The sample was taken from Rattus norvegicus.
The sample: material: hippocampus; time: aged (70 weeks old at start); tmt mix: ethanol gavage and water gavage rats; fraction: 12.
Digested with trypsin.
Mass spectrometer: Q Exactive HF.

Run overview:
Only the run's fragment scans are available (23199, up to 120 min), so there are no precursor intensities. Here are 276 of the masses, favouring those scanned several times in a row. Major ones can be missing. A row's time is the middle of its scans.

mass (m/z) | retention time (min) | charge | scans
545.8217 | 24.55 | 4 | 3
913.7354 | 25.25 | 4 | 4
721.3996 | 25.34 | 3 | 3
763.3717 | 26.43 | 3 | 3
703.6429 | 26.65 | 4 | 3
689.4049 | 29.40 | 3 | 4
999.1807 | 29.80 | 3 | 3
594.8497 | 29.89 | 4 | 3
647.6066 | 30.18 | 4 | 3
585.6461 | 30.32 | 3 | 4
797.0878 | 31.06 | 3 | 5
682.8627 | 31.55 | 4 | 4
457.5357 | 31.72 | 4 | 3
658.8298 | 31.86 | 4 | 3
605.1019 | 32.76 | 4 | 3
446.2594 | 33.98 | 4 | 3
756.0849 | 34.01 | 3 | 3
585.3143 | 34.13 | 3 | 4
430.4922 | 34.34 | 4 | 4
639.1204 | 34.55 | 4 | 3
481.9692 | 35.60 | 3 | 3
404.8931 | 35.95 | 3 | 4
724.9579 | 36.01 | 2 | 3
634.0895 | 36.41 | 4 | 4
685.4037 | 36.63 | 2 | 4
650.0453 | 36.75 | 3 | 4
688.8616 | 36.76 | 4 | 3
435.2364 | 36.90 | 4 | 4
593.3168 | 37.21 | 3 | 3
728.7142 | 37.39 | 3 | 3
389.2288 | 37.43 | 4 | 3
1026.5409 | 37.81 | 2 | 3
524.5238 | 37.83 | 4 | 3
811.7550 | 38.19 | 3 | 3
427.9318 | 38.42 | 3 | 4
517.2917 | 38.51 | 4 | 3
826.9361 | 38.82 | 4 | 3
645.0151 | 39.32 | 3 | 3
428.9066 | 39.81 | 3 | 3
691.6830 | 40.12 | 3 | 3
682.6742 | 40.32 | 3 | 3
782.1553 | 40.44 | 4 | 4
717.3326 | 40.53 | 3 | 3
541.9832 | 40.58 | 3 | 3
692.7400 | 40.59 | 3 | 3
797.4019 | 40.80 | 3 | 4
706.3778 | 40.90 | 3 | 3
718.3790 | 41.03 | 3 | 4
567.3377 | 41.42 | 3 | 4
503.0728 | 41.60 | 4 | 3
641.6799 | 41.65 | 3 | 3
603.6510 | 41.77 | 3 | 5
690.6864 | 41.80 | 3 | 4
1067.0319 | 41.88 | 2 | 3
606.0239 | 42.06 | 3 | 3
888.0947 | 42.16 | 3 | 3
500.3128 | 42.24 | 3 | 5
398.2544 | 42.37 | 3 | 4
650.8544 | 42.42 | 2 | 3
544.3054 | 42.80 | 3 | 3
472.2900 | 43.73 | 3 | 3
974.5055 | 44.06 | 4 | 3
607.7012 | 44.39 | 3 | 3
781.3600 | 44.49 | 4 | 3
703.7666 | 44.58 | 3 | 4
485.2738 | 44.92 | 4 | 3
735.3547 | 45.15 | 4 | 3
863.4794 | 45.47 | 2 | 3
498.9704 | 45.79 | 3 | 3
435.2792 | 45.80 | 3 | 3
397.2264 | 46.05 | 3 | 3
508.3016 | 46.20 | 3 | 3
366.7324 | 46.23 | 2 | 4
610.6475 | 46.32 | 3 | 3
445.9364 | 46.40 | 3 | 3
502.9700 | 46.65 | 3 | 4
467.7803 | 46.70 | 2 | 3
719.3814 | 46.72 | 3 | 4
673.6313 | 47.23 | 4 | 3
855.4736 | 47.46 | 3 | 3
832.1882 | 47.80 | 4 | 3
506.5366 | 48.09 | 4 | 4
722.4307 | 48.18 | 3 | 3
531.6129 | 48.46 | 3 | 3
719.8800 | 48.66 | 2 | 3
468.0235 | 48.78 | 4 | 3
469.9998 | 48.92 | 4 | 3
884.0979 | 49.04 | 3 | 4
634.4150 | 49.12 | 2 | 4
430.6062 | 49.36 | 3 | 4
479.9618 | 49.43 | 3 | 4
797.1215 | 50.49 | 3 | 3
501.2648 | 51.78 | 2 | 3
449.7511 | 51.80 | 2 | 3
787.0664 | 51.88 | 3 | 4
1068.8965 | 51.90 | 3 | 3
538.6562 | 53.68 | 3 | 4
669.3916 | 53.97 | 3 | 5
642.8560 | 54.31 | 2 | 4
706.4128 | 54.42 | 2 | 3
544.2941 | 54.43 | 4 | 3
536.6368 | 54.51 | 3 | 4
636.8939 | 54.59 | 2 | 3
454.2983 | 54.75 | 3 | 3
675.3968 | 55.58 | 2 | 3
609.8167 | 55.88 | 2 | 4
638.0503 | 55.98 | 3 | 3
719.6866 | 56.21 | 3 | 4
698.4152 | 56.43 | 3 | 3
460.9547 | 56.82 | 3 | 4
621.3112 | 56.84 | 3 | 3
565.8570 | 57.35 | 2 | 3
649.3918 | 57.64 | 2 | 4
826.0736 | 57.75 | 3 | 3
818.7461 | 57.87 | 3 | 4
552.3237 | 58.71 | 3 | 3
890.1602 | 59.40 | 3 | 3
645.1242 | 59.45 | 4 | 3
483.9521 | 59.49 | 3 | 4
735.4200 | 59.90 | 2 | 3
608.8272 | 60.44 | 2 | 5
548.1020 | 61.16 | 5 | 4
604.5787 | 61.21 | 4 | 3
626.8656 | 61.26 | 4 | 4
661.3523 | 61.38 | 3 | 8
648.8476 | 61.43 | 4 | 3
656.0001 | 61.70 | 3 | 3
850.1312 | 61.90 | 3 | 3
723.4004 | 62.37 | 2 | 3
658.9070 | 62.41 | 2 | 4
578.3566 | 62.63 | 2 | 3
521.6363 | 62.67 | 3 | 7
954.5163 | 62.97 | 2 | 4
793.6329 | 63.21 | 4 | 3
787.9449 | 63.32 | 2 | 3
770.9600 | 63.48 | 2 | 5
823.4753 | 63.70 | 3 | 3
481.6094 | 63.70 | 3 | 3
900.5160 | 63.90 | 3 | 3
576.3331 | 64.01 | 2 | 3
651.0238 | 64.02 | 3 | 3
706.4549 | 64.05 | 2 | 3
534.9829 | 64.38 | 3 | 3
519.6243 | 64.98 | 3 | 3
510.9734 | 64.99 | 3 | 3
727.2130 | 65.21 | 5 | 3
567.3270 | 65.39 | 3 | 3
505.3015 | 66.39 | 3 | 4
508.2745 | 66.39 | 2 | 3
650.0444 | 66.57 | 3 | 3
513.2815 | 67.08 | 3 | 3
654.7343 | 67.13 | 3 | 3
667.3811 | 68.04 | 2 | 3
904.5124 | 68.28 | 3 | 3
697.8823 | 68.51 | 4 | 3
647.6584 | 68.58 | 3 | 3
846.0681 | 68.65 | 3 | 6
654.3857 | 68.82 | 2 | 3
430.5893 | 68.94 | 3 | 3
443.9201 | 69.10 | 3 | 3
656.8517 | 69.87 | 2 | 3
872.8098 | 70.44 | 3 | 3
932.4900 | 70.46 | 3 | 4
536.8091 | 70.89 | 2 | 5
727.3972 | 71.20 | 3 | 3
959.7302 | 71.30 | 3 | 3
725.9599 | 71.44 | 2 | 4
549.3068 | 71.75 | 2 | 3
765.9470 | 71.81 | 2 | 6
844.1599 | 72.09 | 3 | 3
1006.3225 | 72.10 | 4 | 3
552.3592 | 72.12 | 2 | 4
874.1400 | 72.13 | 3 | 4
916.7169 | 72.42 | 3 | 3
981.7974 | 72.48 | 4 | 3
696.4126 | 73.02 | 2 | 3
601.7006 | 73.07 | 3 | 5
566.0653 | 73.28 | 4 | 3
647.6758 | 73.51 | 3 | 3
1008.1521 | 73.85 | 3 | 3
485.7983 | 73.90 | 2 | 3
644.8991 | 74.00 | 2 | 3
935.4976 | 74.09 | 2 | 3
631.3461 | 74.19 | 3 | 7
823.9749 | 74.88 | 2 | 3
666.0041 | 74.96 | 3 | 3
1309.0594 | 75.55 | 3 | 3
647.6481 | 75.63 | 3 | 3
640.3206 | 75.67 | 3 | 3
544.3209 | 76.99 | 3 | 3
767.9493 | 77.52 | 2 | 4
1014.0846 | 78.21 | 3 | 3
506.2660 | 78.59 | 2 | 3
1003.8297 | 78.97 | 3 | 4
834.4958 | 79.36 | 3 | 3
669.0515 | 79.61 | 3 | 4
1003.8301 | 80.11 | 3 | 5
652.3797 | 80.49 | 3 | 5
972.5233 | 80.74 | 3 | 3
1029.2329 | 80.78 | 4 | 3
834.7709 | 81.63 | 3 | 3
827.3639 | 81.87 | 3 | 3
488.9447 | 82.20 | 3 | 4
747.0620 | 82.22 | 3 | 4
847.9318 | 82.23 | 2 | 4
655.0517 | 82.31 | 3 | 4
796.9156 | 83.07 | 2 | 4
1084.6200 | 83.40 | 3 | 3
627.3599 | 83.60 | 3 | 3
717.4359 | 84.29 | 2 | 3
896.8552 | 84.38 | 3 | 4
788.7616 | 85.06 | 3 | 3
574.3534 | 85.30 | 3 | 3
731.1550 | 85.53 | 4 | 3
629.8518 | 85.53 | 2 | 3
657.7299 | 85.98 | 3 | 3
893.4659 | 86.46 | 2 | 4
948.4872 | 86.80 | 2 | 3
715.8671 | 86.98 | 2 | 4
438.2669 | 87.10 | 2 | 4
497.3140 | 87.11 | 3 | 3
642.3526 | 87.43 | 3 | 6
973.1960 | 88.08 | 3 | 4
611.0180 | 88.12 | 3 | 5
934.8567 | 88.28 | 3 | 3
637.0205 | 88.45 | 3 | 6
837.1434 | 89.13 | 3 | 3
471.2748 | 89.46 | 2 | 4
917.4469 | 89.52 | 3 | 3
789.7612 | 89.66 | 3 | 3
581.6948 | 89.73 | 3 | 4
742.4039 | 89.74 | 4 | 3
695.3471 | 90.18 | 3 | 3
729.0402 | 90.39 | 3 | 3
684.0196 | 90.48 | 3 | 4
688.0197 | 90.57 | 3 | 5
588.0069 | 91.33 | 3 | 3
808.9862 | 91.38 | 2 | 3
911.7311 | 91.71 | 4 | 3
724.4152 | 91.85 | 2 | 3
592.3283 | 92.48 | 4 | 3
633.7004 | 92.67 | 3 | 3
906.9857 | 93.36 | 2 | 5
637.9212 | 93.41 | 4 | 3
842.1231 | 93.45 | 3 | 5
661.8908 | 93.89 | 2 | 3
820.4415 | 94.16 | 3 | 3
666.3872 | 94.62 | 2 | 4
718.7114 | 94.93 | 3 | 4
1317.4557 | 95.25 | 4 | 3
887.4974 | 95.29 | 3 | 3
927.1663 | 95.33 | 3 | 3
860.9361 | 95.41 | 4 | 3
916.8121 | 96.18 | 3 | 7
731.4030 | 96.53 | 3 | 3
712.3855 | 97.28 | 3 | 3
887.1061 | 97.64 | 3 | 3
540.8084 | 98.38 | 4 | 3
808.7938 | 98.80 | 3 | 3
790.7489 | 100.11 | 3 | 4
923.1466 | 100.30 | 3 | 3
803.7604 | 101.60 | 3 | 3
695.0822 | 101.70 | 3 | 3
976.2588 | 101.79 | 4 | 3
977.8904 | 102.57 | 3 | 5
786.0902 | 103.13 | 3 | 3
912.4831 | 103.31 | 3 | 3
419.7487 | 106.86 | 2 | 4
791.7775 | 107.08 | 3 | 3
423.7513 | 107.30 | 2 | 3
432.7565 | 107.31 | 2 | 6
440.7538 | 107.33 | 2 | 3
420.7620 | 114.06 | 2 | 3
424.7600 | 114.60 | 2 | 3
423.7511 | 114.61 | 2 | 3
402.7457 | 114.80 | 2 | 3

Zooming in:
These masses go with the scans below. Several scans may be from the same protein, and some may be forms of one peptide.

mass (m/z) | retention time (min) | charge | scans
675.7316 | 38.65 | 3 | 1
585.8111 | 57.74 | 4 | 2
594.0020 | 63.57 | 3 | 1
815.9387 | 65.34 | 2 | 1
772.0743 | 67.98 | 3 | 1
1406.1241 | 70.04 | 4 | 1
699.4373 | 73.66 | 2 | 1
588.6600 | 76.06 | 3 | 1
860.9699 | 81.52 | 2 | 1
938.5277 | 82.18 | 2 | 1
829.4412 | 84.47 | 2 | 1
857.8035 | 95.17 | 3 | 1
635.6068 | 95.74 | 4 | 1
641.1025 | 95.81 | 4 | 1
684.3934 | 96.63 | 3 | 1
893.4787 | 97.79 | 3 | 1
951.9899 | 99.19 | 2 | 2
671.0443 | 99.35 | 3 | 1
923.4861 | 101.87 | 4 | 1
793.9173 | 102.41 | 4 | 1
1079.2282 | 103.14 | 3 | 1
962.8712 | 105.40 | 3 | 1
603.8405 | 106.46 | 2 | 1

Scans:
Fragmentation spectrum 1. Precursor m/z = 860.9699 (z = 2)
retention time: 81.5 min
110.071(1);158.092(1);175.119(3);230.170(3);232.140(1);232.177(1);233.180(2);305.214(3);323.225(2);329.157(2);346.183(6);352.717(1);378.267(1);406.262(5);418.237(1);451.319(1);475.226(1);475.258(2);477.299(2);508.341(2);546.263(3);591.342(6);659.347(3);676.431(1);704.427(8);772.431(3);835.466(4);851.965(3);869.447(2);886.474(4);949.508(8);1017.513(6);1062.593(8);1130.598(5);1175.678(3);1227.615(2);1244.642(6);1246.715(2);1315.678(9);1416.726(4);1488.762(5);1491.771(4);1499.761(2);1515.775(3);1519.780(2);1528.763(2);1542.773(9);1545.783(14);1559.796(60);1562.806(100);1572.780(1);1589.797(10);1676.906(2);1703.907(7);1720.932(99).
Proposed sequence: [+304.2071]-TANLMNLLAENGR
Confidence: very high
Protein: ATP synthase peripheral stalk subunit OSCP, mitochondrial (Atp5po, Q06647)
Identified fragments:
y1-NH3 158.092
y1 175.119
y2 232.140
tag ion 305.214
y3-NH3 329.157
y3 346.183
a1 378.267
b1 406.262
y4 475.226
b2 477.299
y5 546.263
b3 591.342
y6 659.347
a4 676.431
b4 704.427
y7 772.431
b5 835.466
p-H2O^2 851.965
y8-NH3 869.447
y8 886.474
b6 949.508
y9 1017.513
b7 1062.593
y10 1130.598
b8 1175.678
y11-NH3 1227.615
y11 1244.642
b9 1246.715
y12 1315.678
p 1720.932

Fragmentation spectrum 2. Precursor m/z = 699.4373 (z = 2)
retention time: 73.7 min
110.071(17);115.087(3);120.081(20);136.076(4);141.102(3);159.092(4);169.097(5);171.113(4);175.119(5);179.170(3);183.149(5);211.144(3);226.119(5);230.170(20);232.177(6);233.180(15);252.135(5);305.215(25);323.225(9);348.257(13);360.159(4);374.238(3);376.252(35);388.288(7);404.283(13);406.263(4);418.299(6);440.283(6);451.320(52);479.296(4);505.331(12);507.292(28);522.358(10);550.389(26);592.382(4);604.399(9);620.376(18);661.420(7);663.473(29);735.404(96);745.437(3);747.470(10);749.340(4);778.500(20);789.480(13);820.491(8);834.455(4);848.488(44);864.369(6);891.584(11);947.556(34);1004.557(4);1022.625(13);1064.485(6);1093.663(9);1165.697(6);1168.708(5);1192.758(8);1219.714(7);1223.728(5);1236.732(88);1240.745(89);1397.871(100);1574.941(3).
Proposed sequence: [+304.2071]-AMLDIVK[+304.2071]
Confidence: very high
Protein: Metabotropic glutamate receptor 1 (Grm1, P23385)
Identified fragments:
tag ion 305.215
a1 348.257
int. MLD 360.159
b1 376.252
y1 451.320
a2 479.296
b2 507.292
y2 550.389
a3 592.382
b3 620.376
y3 663.473
b4 735.404
y4 778.500
a5 820.491
b5 848.488
y5 891.584
b6 947.556
y6 1022.625
p 1397.871

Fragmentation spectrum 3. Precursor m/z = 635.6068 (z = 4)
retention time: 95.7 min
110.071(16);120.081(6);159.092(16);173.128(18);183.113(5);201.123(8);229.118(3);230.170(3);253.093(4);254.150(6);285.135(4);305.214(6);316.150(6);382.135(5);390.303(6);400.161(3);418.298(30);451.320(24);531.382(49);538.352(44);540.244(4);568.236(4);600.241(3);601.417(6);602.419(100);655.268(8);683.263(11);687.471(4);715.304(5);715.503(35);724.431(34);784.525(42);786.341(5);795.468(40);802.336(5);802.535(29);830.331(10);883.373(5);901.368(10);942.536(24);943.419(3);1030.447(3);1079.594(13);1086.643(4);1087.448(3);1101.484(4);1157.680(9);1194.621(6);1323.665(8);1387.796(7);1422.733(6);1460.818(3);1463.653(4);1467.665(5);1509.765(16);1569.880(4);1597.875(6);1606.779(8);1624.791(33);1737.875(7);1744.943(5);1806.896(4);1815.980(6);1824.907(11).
Proposed sequence: [+304.2071]-LIALSIDSVEDHFAWSK[+304.2071]
Confidence: very high
Protein: Peroxiredoxin-6 (Prdx6, O35244)
Identified fragments:
imm. H 110.071
imm. F 120.081
imm. W 159.092
int. LS-CO 173.128
int. LS-H2O 183.113
int. LS 201.123
int. ID 229.118
int. DH 253.093
int. HF 285.135
tag ion 305.214
int. SID 316.150
int. EDH 382.135
a1 390.303
int. DHF 400.161
b1 418.298
y1 451.320
b2 531.382
y2 538.352
b3 602.419
b4 715.503
y3 724.431
b5-H2O 784.525
y4 795.468
b5 802.535
y5 942.536
y6 1079.594
y7 1194.621
y8 1323.665
y9 1422.733
b11 1460.818
y10 1509.765
a12 1569.880
b12 1597.875
y11-H2O 1606.779
y11 1624.791
y12 1737.875
b13 1744.943
y13-H2O 1806.896
b14 1815.980
y13 1824.907

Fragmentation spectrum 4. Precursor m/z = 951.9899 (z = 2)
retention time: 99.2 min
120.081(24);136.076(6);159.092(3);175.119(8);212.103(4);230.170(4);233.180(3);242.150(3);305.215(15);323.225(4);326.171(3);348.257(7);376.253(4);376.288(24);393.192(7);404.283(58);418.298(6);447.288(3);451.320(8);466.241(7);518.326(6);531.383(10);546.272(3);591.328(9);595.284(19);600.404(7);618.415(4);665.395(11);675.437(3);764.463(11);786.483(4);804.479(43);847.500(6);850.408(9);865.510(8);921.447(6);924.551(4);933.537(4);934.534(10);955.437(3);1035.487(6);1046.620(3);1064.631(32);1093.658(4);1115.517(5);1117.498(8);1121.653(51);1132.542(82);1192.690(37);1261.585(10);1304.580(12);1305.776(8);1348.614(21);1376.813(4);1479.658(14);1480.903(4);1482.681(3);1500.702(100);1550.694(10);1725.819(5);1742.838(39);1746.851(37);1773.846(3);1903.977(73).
Proposed sequence: [+304.2071]-VPVWYIMDEFGSR
Confidence: very high
Protein: Tubulin tyrosine ligase like 12 (Ttll12, D4A1Q9)
Identified fragments:
imm. F 120.081
imm. Y 136.076
imm. W 159.092
y1 175.119
tag ion 305.215
a1 376.288
b1 404.283
y4 466.241
y5 595.284
b3 600.404
b4 786.483
y9 1117.498
y12-NH3 1482.681

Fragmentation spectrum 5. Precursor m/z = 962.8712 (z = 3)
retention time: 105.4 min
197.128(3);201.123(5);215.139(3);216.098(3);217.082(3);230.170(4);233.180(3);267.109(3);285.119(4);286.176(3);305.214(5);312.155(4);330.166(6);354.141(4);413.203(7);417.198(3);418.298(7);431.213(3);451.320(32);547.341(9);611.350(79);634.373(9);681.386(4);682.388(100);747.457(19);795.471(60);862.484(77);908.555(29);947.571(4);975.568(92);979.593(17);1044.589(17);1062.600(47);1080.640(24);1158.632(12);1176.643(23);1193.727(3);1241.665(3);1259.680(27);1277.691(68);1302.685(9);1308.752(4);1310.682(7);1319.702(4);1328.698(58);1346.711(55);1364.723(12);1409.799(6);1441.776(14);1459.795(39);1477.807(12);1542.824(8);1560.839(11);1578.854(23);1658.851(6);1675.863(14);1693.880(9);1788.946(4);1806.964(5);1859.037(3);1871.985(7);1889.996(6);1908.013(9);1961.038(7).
Proposed sequence: [+304.2071]-LESLDISNTSITDITALLAC[+57.0215]K[+304.2071]
Confidence: very high
Protein: Zyg-11 family member B, cell cycle regulator (Zyg11b, F1M8P2)
Identified fragments:
int. IT-H2O 197.128
int. SL 201.123
int. IT 215.139
int. NT 216.098
int. ES 217.082
int. ITA 286.176
tag ion 305.214
int. ESL-H2O 312.155
int. ESL 330.166
int. SITD 417.198
b1 418.298
int. TDIT 431.213
y1 451.320
b2 547.341
y2 611.350
b3 634.373
y3 682.388
b4 747.457
y4 795.471
b5 862.484
y5 908.555
a6 947.571
b6 975.568
y6 979.593
b7-H2O 1044.589
b7 1062.600
y7 1080.640
b8-H2O 1158.632
b8 1176.643
y8 1193.727
b9-H2O 1259.680
b9 1277.691
y9 1308.752
b10-H2O 1346.711
b10 1364.723
y10 1409.799
b11-H2O 1459.795
b11 1477.807
b12-H2O 1560.839
b12 1578.854
b13-H2O 1675.863
b13 1693.880
b14-H2O 1788.946
b14 1806.964
b15-H2O 1889.996
b15 1908.013
b16-H2O 1961.038

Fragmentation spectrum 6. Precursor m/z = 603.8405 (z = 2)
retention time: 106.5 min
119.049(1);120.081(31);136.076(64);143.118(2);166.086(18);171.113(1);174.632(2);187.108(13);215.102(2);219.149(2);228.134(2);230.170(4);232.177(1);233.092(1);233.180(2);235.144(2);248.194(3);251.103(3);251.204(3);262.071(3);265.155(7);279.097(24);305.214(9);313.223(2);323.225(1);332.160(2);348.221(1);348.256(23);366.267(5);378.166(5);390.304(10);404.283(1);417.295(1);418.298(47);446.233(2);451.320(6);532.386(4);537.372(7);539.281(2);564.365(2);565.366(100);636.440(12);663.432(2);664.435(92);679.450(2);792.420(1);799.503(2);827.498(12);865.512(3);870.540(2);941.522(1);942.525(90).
Proposed sequence: [+304.2071]-LFVYDVF
Confidence: very high
Protein: Tubulin tyrosine ligase like 12 (Ttll12, D4A1Q9)
Identified fragments:
imm. F 120.081
imm. Y 136.076
y1 166.086
int. DV-CO 187.108
int. DV 215.102
int. YD-CO 251.103
y2 265.155
int. YD 279.097
tag ion 305.214
int. VYD 378.166
a1 390.304
b1 418.298
a2 537.372
b2 565.366
a3 636.440
b3 664.435
a4 799.503
b4 827.498
b5 942.525

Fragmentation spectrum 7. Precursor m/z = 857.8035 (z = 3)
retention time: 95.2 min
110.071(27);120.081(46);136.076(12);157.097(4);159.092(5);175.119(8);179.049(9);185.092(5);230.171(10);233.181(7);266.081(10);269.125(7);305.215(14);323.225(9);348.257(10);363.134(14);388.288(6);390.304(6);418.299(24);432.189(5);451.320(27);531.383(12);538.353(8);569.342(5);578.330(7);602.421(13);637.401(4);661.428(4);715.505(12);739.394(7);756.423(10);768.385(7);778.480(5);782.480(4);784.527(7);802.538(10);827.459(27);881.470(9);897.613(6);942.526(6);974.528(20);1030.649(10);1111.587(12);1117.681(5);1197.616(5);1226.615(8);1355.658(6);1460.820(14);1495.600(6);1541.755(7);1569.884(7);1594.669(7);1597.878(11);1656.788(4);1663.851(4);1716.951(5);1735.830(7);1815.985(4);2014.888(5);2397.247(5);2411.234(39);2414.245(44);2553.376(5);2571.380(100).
Compared with scan 3, this peptide measures about 31.99 Da heavier. The peaks in common include that scan's b3, b4, b5, b11, b12, b14, y1 and y2. Moved by the same mass: scan 3's y3 to 756.423, y4 to 827.459, y5 to 974.528, y6 to 1111.587, y7 to 1226.615.
Proposed sequence: [+304.2071]-LIALSIDSVEDHFAW[+31.9898]SK[+304.2071]
Confidence: high
Protein: Peroxiredoxin-6 (Prdx6, O35244)
Identified fragments:
imm. H 110.071
imm. F 120.081
imm. W 159.092
tag ion 305.215
a1 390.304
b1 418.299
y1 451.320
b2 531.383
y2 538.353
b3 602.421
b4 715.505
y3-NH3 739.394
y3 756.423
b5-H2O 784.527
b5 802.538
y4 827.459
b6-H2O 897.613
y5 974.528
b7 1030.649
y6 1111.587
b8 1117.681
y7 1226.615
y8 1355.658
b11 1460.820
y10 1541.755
a12 1569.884
b12 1597.878
y11 1656.788
b14 1815.985

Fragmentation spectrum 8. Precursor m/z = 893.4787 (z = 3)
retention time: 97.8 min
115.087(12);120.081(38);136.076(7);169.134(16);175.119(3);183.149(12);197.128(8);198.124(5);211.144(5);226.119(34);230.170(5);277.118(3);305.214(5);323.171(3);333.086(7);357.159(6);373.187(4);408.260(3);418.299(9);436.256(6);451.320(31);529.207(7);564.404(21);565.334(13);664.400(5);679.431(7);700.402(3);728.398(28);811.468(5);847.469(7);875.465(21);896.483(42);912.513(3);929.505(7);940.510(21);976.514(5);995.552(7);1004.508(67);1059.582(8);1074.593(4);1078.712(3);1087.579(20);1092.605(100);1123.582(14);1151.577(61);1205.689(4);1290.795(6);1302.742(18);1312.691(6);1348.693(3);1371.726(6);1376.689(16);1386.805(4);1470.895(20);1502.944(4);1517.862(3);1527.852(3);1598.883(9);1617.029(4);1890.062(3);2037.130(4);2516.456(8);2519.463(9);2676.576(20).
Proposed sequence: [+304.2071]-LM[+15.9949]YFEFPQPLPVC[+57.0215]GDIK[+304.2071]
Confidence: very high
Protein: Phosphatidylinositol 3,4,5-trisphosphate 3-phosphatase and dual-specificity protein phosphatase PTEN (Pten, O54857)
Identified fragments:
imm. F 120.081
imm. Y 136.076
int. PV-CO 169.134
int. PL-CO 183.149
int. PV 197.128
int. PQ-CO 198.124
int. PL 211.144
int. PQ 226.119
int. FE 277.118
tag ion 305.214
int. PQP 323.171
int. C[+57.0215]GD 333.086
int. PVC[+57.0215] 357.159
int. FPQ 373.187
b1 418.299
int. PQPL 436.256
y1 451.320
int. PVC[+57.0215]GD 529.207
y2 564.404
b2 565.334
b3-CH4SO 664.400
y3 679.431
a3 700.402
b3 728.398
b4-CH4SO 811.468
a4 847.469
b4 875.465
y5 896.483
b5-CH4SO 940.510
a5 976.514
y6 995.552
b5 1004.508
y7-H2O 1074.593
b6-CH4SO 1087.579
y7 1092.605
a6 1123.582
b6 1151.577
y8 1205.689
y9 1302.742
b8-CH4SO 1312.691
a8 1348.693
b8 1376.689
y11 1527.852

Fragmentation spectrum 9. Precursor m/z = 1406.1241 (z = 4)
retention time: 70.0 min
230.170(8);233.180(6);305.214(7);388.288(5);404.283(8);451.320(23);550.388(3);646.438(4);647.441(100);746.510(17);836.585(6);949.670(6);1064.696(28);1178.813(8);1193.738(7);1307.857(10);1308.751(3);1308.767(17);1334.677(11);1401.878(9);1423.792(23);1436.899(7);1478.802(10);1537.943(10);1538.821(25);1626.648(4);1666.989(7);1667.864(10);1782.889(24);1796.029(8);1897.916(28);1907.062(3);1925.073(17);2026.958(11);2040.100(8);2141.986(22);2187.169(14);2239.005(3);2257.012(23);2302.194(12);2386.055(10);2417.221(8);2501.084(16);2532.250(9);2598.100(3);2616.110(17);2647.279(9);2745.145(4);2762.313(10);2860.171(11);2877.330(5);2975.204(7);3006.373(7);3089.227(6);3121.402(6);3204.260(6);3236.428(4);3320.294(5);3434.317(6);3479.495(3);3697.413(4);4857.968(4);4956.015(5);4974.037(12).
Proposed sequence: [+304.2071]-VK[+304.2071]LDEDDDEDDEDDEDDEDDDDDDFDEEETEEK[+304.2071]VPVK[+304.2071]
Confidence: very high
Protein: Nucleophosmin (Npm1, P13084)
Identified fragments:
tag ion 305.214
b1 404.283
y1 451.320
y2 550.388
y3 647.441
y4 746.510
b2 836.585
b3 949.670
b4 1064.696
y5 1178.813
b5 1193.738
y6 1307.857
b6 1308.767
p-NH3^4 1401.878
b7 1423.792
y7 1436.899
y8 1537.943
b8 1538.821
y9 1666.989
b9 1667.864
b10 1782.889
y10 1796.029
b11 1897.916
y11-H2O 1907.062
y11 1925.073
b12 2026.958
y12 2040.100
b13 2141.986
y13 2187.169
b14-H2O 2239.005
b14 2257.012
y14 2302.194
b15 2386.055
y15 2417.221
b16 2501.084
y16 2532.250
b17-H2O 2598.100
b17 2616.110
y17 2647.279
b18 2745.145
y18 2762.313
b19 2860.171
y19 2877.330
b20 2975.204
y20 3006.373
y21 3121.402
y22 3236.428
b23 3320.294
b26 3697.413
b33-H2O 4857.968

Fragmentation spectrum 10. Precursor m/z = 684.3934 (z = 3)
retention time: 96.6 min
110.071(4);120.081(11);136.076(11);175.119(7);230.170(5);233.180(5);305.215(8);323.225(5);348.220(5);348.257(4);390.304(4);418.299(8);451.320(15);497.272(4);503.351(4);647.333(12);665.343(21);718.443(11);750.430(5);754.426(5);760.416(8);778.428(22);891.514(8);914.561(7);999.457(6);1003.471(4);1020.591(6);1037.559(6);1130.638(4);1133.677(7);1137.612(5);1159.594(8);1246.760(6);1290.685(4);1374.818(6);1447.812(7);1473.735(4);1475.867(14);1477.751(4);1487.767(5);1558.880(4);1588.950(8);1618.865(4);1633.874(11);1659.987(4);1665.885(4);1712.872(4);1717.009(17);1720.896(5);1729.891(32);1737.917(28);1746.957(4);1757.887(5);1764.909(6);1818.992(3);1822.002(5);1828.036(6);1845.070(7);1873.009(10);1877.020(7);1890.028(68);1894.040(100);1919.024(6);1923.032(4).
Proposed sequence: [+304.2071]-IGEGFLTDLSQLK[+304.2071] with a sodium ion in place of a proton (+21.982 Da); the site is not settled
Confidence: low
Protein: Glycogen phosphorylase, brain form (Pygb, P53534), if the peptide is right
Identified fragments:
imm. F 120.081
tag ion 305.215
a1 390.304
b1 418.299
y1 451.320
y7 1130.638
b8 1159.594
y10 1447.812
b11 1487.767
y12 1633.874

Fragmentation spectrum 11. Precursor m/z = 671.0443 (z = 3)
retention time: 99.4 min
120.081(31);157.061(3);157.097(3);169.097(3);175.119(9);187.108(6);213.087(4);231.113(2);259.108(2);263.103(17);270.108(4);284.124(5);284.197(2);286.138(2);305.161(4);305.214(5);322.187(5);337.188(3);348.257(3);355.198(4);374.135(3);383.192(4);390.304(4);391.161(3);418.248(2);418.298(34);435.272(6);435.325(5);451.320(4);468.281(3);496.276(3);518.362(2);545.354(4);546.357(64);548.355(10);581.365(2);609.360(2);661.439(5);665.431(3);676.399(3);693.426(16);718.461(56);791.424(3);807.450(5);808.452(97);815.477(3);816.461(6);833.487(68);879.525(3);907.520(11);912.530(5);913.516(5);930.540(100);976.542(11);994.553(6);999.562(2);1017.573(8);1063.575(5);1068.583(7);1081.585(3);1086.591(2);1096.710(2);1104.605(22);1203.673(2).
Proposed sequence: [+304.2071]-LQFDVSSPN[+0.9840]GILLFR
Confidence: very high
Protein: Exportin 7 (Xpo7, F1LQM9)
Identified fragments:
imm. F 120.081
int. VS-H2O 169.097
y1 175.119
int. VS 187.108
int. PN[+0.9840] 213.087
int. FD 263.103
int. PN[+0.9840]G 270.108
int. GIL 284.197
int. N[+0.9840]GI 286.138
y2-NH3 305.161
tag ion 305.214
y2 322.187
int. PN[+0.9840]GI 383.192
a1 390.304
int. QFD 391.161
y3-NH3 418.248
b1 418.298
y3 435.272
int. PN[+0.9840]GIL 496.276
a2 518.362
b2 546.357
y4 548.355
int. PN[+0.9840]GILL 609.360
y5 661.439
a3 665.431
b3-NH3 676.399
b3 693.426
y6 718.461
b4-NH3 791.424
b4 808.452
y7-NH3 816.461
y7 833.487
a5 879.525
b5 907.520
y8-NH3 913.516
y8 930.540
b6-H2O 976.542
b6 994.553
y9-H2O 999.562
y9 1017.573
b7-H2O 1063.575
b7 1081.585
y10-H2O 1086.591
y10 1104.605
y11 1203.673

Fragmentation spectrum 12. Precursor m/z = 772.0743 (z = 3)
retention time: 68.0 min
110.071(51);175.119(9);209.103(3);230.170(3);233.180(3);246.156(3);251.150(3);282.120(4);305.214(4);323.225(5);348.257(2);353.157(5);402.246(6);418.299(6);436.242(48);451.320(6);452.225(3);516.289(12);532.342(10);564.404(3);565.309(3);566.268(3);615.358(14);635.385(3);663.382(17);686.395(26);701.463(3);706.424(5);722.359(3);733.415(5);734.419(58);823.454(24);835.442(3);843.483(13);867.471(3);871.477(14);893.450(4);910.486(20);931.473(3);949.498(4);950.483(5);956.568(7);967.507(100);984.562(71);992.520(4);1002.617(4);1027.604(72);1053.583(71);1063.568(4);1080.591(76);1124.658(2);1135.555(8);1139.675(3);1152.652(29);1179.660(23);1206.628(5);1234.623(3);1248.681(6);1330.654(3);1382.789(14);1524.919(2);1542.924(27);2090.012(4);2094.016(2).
Proposed sequence: [+304.2071]-INMAHLC[+47.9847]VIGSHAVNGVAR
Confidence: high
Protein: Glycogen phosphorylase, brain form (Pygb, P53534)
Identified fragments:
imm. H 110.071
y1 175.119
int. AH 209.103
y2 246.156
int. HL 251.150
int. GSH 282.120
tag ion 305.214
int. GSHA 353.157
y4 402.246
b1 418.299
b5^2 436.242
y5 516.289
b2 532.342
y6 615.358
a3 635.385
b3 663.382
y7 686.395
a4 706.424
b4 734.419
y8 823.454
a5 843.483
b5 871.477
y9 910.486
y10-H2O 949.498
y10-NH3 950.483
a6 956.568
y10 967.507
b6 984.562
y11-NH3 1063.568
y11 1080.591
b7 1135.555
y12 1179.660
a8 1206.628
b8 1234.623
y13 1330.654

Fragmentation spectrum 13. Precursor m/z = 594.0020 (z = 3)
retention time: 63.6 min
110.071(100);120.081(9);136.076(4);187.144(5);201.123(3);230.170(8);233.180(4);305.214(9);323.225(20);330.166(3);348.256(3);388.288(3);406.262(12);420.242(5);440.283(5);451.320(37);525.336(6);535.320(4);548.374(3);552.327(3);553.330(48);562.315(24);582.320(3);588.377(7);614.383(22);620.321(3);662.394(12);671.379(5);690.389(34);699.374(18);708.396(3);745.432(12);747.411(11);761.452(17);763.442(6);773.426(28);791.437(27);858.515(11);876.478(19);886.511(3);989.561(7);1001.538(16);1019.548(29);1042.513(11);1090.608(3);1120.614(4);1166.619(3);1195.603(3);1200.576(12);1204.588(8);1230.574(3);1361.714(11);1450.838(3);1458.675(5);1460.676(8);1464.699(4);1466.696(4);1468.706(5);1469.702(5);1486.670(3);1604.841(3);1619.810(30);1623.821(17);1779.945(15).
Proposed sequence: [+304.2071]-TFHTLDFYK[+304.2071]
Confidence: very high
Protein: Large ribosomal subunit protein mL38 (Mrpl38, Q5PQN9)
Identified fragments:
imm. H 110.071
imm. F 120.081
imm. Y 136.076
tag ion 305.214
int. TLD 330.166
b1 406.262
y1 451.320
a2 525.336
b2-H2O 535.320
b2 553.330
y2 614.383
a3 662.394
b3 690.389
y3 761.452
a4 763.442
b4-H2O 773.426
b4 791.437
y4 876.478
b5-H2O 886.511
y5 989.561
b6-H2O 1001.538
b6 1019.548
y6 1090.608
b7 1166.619

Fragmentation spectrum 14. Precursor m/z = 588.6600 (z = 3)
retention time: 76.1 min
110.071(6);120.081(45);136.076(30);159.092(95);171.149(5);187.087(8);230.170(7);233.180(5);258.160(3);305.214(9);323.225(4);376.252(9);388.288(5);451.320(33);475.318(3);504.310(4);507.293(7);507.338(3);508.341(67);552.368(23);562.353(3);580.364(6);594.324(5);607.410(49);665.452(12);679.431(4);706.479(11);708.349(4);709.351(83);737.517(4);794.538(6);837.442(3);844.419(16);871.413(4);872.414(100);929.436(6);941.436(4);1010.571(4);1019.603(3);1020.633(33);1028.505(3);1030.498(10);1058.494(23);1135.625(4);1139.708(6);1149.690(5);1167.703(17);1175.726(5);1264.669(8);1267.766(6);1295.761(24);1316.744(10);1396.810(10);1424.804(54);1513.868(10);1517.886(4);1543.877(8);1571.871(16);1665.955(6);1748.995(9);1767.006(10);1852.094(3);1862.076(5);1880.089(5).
Proposed sequence: [+304.2071]-AMSDYWVVGK[+304.2071]
Confidence: very high
Protein: Similar to CG14980-PB, isoform CRA_a (RGD1306410, A6K1I5)
Identified fragments:
imm. Y 136.076
imm. W 159.092
tag ion 305.214
b1 376.252
y1 451.320
b2 507.293
y2 508.341
b3 594.324
y3 607.410
y4 706.479
b4 709.351
a5 844.419
b5 872.414
a6 1030.498
b6 1058.494

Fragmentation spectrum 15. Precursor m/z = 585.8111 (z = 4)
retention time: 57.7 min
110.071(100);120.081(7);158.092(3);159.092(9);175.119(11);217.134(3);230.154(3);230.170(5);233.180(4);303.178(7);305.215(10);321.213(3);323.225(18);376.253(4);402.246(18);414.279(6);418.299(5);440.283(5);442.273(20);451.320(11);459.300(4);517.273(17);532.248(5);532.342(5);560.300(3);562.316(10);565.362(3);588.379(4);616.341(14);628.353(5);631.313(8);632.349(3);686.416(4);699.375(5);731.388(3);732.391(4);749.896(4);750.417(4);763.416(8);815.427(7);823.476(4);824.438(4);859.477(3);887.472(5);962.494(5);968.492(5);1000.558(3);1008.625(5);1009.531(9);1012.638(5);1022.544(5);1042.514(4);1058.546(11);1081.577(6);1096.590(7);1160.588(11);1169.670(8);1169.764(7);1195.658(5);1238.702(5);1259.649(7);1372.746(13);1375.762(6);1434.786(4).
Compared with scan 12, the neutral mass is about 26.01 Da heavier. The peaks in common include that scan's b1, b2, y1 and y4.
Proposed sequence: [+304.2071]-INM[+15.9949]AHLC[+57.0215]VIGSHAVN[+0.9840]GVAR
Confidence: very high
Protein: Glycogen phosphorylase, brain form (Pygb, P53534)
Identified fragments:
imm. H 110.071
y1-NH3 158.092
y1 175.119
tag ion 305.215
y4 402.246
b1 418.299
y5 517.273
b2 532.342
y6 616.341
b4-CH4SO 686.416
b11-H2O^2 749.896
b4 750.417
b5-CH4SO 823.476
y8 824.438
a5 859.477
b5 887.472
y10 968.492
b6 1000.558
y11 1081.577
b7-CH4SO 1096.590
b7 1160.588
b8-CH4SO 1195.658
b8 1259.649
b9 1372.746

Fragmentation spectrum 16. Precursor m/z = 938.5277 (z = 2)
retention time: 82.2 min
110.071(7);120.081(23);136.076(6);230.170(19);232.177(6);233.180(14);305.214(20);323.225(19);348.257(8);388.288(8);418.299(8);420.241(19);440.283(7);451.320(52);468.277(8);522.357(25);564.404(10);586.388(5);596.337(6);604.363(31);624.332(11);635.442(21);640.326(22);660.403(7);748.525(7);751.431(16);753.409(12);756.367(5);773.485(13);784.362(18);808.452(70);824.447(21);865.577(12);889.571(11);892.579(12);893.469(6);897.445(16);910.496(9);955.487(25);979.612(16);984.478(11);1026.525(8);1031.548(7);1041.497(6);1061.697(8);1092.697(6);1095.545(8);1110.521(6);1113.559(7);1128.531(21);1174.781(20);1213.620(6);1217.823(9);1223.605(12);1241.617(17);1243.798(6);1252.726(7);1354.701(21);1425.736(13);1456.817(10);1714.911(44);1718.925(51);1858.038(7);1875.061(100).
Proposed sequence: [+304.2071]-DGFC[+57.0215]LSGSILAK[+304.2071]
Confidence: very high
Protein: Oxysterol-binding protein (Osbpl8, A0A0G2JXN8)
Identified fragments:
imm. F 120.081
tag ion 305.214
b1 420.241
y1 451.320
y2 522.357
a3 596.337
b3 624.332
y3 635.442
y4 748.525
a4 756.367
b4 784.362
y6 892.579
b5 897.445
y7 979.612
b6 984.478
b7 1041.497
y8 1092.697
b8-H2O 1110.521
b8 1128.531
a9 1213.620
b9-H2O 1223.605
b9 1241.617
y9 1252.726
b10 1354.701
b11 1425.736
y11 1456.817

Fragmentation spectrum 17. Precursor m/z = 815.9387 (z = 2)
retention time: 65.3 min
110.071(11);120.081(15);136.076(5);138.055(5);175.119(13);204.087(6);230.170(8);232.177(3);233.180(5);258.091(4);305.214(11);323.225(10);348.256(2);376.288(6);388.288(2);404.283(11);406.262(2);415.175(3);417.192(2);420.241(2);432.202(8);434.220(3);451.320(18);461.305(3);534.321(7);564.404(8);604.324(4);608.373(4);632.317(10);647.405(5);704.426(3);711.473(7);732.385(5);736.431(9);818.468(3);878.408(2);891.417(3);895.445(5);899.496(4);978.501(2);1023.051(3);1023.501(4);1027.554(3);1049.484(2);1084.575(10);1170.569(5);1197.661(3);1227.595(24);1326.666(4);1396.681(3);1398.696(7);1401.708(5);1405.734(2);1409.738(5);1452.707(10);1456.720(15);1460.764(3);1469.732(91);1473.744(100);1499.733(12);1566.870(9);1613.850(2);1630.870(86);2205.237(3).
Proposed sequence: [+304.2071]-VGFQYQGIMQR
Confidence: very high
Protein: YLP motif-containing protein 1 (Ylpm1, P0CB49)
Identified fragments:
imm. F 120.081
imm. Y 136.076
y1 175.119
tag ion 305.214
a1 376.288
b1 404.283
y3-NH3 417.192
y3 434.220
b2 461.305
y5 604.324
b3 608.373
y6 732.385
b4 736.431
y7 895.445
b5 899.496
y8 1023.501
b6 1027.554
b7 1084.575
y9 1170.569
b8 1197.661
y10 1227.595
p 1630.870

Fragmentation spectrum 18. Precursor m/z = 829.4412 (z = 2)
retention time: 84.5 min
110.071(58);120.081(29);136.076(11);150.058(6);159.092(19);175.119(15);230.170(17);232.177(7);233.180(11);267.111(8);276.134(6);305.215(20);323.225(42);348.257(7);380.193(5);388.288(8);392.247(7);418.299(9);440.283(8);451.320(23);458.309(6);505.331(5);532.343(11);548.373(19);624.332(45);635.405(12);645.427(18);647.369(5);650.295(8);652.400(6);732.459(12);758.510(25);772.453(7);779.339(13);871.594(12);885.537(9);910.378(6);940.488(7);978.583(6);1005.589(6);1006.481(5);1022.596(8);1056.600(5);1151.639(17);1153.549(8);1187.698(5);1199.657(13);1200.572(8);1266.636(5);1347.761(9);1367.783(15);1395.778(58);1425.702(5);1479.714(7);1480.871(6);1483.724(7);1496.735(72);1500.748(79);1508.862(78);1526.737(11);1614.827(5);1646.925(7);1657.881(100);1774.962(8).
Proposed sequence: [+304.2071]-SIFC[+57.0215]QMEVLAR
Confidence: moderate
Protein: ADAM metallopeptidase with thrombospondin type 1, motif 3 (Adamts3, D4AD55), if the peptide is right
Identified fragments:
imm. F 120.081
y1 175.119
tag ion 305.215
b1 392.247
y4 458.309
b2 505.331
b3 652.400
b5 940.488
y8 1006.481
y9 1153.549
b7 1200.572
y10 1266.636
p 1657.881

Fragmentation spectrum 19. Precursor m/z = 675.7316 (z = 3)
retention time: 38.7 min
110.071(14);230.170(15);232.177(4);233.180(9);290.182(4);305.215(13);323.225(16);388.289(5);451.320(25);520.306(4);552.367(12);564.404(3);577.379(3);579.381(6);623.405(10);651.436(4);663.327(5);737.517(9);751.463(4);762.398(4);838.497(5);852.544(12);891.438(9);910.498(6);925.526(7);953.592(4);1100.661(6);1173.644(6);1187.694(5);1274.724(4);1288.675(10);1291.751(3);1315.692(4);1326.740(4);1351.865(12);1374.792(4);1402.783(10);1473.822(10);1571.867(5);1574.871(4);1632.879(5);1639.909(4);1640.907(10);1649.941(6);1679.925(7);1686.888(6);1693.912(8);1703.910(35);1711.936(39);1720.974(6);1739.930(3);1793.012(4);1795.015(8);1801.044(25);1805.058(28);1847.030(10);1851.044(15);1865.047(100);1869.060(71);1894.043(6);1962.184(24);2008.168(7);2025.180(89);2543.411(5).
Proposed sequence: [+304.2071]-K[+304.2071]DTFSSQATK[+304.2071]
Confidence: very high
Protein: WD repeat-containing protein 91 (Wdr91, B2RYI0)
Identified fragments:
tag ion 305.215
y1 451.320
y2 552.367
y3 623.405
b1 737.517
y4 751.463
y5 838.497
b2 852.544
y6 925.526
b3 953.592
b4 1100.661
y8 1173.644
b5 1187.694
b6 1274.724
y9 1288.675
a7 1374.792
b7 1402.783
b8 1473.822
b9 1574.871
p 2025.180
Probable second peptide in the scan: [+304.2071]-DQDVEPGAPSM[+15.9949]GAK[+304.2071] (3+), giving y3 579.381, b3 663.327, b4 762.398, b5 891.438, y6 910.498

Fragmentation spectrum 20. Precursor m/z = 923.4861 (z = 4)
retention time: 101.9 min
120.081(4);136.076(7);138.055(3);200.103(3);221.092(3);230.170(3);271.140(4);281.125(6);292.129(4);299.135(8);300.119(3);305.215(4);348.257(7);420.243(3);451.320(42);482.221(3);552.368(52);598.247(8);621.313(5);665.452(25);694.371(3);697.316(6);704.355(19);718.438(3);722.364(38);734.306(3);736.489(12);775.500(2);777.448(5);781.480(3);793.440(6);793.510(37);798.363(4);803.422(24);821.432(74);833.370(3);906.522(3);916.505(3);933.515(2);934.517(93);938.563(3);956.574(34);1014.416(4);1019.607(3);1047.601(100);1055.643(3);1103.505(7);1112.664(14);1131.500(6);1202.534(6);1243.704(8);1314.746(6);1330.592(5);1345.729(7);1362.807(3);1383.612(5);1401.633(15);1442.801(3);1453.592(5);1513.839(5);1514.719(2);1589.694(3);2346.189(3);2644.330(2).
Proposed sequence: [+304.2071]-DSNTVLLPSNPSDVTSM[+15.9949]VAQAMGVYGALTK[+304.2071]
Confidence: very high
Protein: Stomatin-like protein 2, mitochondrial (Stoml2, Q4FZT0)
Identified fragments:
imm. Y 136.076
int. AQ 200.103
int. YG 221.092
int. AQA 271.140
int. PSN-H2O 281.125
int. YGA 292.129
int. PSN 299.135
int. PSD 300.119
tag ion 305.215
b1 420.243
y1 451.320
y2 552.368
int. PSNPSD 598.247
b3 621.313
y3 665.452
a4 694.371
b4-H2O 704.355
b4 722.364
y4 736.489
y5-H2O 775.500
a5 793.440
y5 793.510
b5-H2O 803.422
b5 821.432
a6 906.522
b6-H2O 916.505
b6 934.517
y6-H2O 938.563
y6 956.574
a7 1019.607
b7 1047.601
y7 1055.643
y8 1112.664
y9 1243.704
y10 1314.746
b10 1345.729
y12 1513.839
y20 2346.189
y23 2644.330

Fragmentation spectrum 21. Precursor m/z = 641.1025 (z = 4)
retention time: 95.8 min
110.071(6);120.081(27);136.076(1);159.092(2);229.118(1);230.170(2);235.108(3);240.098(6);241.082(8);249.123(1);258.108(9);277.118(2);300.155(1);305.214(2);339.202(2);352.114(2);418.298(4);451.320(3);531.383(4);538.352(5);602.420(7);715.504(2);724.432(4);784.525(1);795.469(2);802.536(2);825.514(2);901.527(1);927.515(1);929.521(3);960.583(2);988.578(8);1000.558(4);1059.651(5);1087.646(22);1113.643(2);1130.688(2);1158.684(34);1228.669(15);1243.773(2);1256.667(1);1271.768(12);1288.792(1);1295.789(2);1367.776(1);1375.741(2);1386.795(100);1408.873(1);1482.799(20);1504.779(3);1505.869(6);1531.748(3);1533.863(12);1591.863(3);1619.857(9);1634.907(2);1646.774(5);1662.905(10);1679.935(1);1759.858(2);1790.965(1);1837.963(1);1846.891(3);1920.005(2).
Relative to scan 3, the neutral mass is about 21.98 Da heavier. The peaks in common include that scan's b2, b3, b4, b5, y1, y2, y3 and y4. Moved by the same mass: scan 3's b11 to 1482.799, b12 to 1619.857, b14 to 1837.963, y10 to 1531.748, y11 to 1646.774.
Proposed sequence: [+304.2071]-LIALSIDSVEDHFAWSK[+304.2071] + a sodium ion in place of a proton (+21.982 Da) (site open)
Confidence: high
Protein: Peroxiredoxin-6 (Prdx6, O35244)
Identified fragments:
imm. H 110.071
imm. F 120.081
imm. W 159.092
tag ion 305.214
b1 418.298
y1 451.320
b2 531.383
y2 538.352
b3 602.420
b4 715.504
y3 724.432
b5-H2O 784.525
y4 795.469
b5 802.536
b11 1482.799
y10 1531.748
a12 1591.863
b12 1619.857
y11 1646.774
y12 1759.858
b14 1837.963
y13 1846.891

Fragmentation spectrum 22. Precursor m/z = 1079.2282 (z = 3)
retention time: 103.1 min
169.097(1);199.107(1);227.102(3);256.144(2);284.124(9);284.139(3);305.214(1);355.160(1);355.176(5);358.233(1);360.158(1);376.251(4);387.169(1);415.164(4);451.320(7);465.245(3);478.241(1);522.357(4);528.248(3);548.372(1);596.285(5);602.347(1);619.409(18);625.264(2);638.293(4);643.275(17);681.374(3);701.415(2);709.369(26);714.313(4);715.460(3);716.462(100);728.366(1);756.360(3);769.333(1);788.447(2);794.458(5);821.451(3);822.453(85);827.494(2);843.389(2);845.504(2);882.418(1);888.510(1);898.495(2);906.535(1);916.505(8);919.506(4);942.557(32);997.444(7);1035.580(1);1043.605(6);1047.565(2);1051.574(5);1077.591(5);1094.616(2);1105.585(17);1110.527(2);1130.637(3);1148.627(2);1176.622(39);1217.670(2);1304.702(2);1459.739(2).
Proposed sequence: [+304.2071]-C[+57.0215]MLLPWAPADMLDLSSSTPEPPAK[+304.2071]
Confidence: very high
Protein: Tubulin tyrosine ligase like 12 (Ttll12, D4A1Q9)
Identified fragments:
int. AP 169.097
int. TP 199.107
int. PE 227.102
int. PW-CO 256.144
int. PAD 284.124
int. PW 284.139
tag ion 305.214
int. APAD 355.160
int. PWA 355.176
int. DML 360.158
int. PADM 415.164
y1 451.320
b1 465.245
y2 522.357
int. PADML 528.248
b2 596.285
y3 619.409
int. PWAPAD 638.293
int. PADMLD 643.275
a3 681.374
b3 709.369
y4 716.462
a4 794.458
b4 822.453
y5-H2O 827.494
y5 845.504
b5 919.506
y6 942.557
y7 1043.605
a6 1077.591
b6 1105.585
y8 1130.637
a7 1148.627
b7 1176.622
y9 1217.670
y10 1304.702
b10 1459.739

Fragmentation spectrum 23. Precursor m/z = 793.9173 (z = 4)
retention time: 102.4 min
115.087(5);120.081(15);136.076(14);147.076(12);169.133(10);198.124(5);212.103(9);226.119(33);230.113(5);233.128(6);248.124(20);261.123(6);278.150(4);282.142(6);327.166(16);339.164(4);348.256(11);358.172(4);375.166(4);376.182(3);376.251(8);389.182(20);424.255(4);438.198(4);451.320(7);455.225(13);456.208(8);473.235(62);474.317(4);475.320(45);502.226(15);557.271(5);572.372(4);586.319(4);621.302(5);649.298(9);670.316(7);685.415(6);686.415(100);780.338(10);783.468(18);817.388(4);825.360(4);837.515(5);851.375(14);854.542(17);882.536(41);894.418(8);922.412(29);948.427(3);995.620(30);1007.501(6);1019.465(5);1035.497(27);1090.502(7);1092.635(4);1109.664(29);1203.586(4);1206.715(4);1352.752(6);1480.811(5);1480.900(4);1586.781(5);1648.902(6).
Proposed sequence: [+304.2071]-AVPNPVINPYQPAPPSGYFMAAIPQTQ
Confidence: very high
Protein: Polyadenylate-binding protein 1 (Pabpc1, Q9EPH8)
Identified fragments:
imm. F 120.081
imm. Y 136.076
y1 147.076
int. QP-CO 198.124
int. PN 212.103
int. QP 226.119
y2-H2O 230.113
int. PY-CO 233.128
y2 248.124
int. PY 261.123
int. PPS 282.142
int. PQT 327.166
int. PPSG 339.164
a1 348.256
y3-H2O 358.172
int. NPY 375.166
y3 376.182
b1 376.251
int. PYQ 389.182
int. NPVI 424.255
y4-H2O 455.225
y4-NH3 456.208
y4 473.235
b2 475.320
int. PPSGY 502.226
int. PYQPA 557.271
b3 572.372
y5 586.319
int. PPSGYF 649.298
b4 686.415
b5 783.468
a6 854.542
b6 882.536
b7 995.620
b8-NH3 1092.635
b8 1109.664
b9 1206.715
b10-NH3 1352.752
b11-NH3 1480.811
b13-NH3 1648.902

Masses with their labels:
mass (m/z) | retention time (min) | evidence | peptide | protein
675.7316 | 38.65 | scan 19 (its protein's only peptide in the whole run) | [+304.2071]-K[+304.2071]DTFSSQATK[+304.2071] | Wdr91 (rests on one peptide)
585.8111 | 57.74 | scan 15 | [+304.2071]-INM[+15.9949]AHLC[+57.0215]VIGSHAVN[+0.9840]GVAR | Pygb
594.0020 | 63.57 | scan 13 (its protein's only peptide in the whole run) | [+304.2071]-TFHTLDFYK[+304.2071] | Mrpl38 (rests on one peptide)
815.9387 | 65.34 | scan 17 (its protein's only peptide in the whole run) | [+304.2071]-VGFQYQGIMQR | Ylpm1 (rests on one peptide)
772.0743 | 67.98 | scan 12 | [+304.2071]-INMAHLC[+47.9847]VIGSHAVNGVAR | Pygb
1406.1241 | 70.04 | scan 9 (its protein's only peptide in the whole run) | [+304.2071]-VK[+304.2071]LDEDDDEDDEDDEDDEDDDDDDFDEEETEEK[+304.2071]VPVK[+304.2071] | Npm1 (rests on one peptide)
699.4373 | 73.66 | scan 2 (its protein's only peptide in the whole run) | [+304.2071]-AMLDIVK[+304.2071] | Grm1 (rests on one peptide)
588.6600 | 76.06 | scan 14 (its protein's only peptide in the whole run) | [+304.2071]-AMSDYWVVGK[+304.2071] | Similar to CG14980-PB, isoform CRA_a (A6K1I5) (rests on one peptide)
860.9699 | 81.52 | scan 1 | [+304.2071]-TANLMNLLAENGR | Atp5po
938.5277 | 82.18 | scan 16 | [+304.2071]-DGFC[+57.0215]LSGSILAK[+304.2071] | Osbpl8
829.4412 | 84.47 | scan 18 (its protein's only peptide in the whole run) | [+304.2071]-SIFC[+57.0215]QMEVLAR (uncertain) | Adamts3, if the peptide is right (rests on one peptide)
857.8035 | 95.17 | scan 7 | [+304.2071]-LIALSIDSVEDHFAW[+31.9898]SK[+304.2071] | Prdx6
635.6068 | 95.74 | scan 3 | [+304.2071]-LIALSIDSVEDHFAWSK[+304.2071] | Prdx6
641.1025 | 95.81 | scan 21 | [+304.2071]-LIALSIDSVEDHFAWSK[+304.2071] and a sodium ion in place of a proton (+21.982 Da), position not fixed by the fragments | Prdx6
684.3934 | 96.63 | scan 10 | [+304.2071]-IGEGFLTDLSQLK[+304.2071] with a sodium ion in place of a proton (+21.982 Da) (unlocalised) (only a guess) | Pygb, if the peptide is right
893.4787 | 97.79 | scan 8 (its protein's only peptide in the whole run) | [+304.2071]-LM[+15.9949]YFEFPQPLPVC[+57.0215]GDIK[+304.2071] | Pten (rests on one peptide)
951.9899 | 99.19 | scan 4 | [+304.2071]-VPVWYIMDEFGSR | Ttll12
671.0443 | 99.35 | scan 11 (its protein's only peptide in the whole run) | [+304.2071]-LQFDVSSPN[+0.9840]GILLFR | Xpo7 (rests on one peptide)
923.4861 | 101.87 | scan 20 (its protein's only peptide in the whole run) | [+304.2071]-DSNTVLLPSNPSDVTSM[+15.9949]VAQAMGVYGALTK[+304.2071] | Stoml2 (rests on one peptide)
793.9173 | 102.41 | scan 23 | [+304.2071]-AVPNPVINPYQPAPPSGYFMAAIPQTQ | Pabpc1
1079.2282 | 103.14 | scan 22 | [+304.2071]-C[+57.0215]MLLPWAPADMLDLSSSTPEPPAK[+304.2071] | Ttll12
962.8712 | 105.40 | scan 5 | [+304.2071]-LESLDISNTSITDITALLAC[+57.0215]K[+304.2071] | Zyg11b
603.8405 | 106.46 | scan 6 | [+304.2071]-LFVYDVF | Ttll12

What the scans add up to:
- Scans 4, 6 and 22: 3 peptides of Tubulin tyrosine ligase like 12 (Ttll12, D4A1Q9). These scans cover residues 232-244, 298-321 and 529-535 of its 688 residues.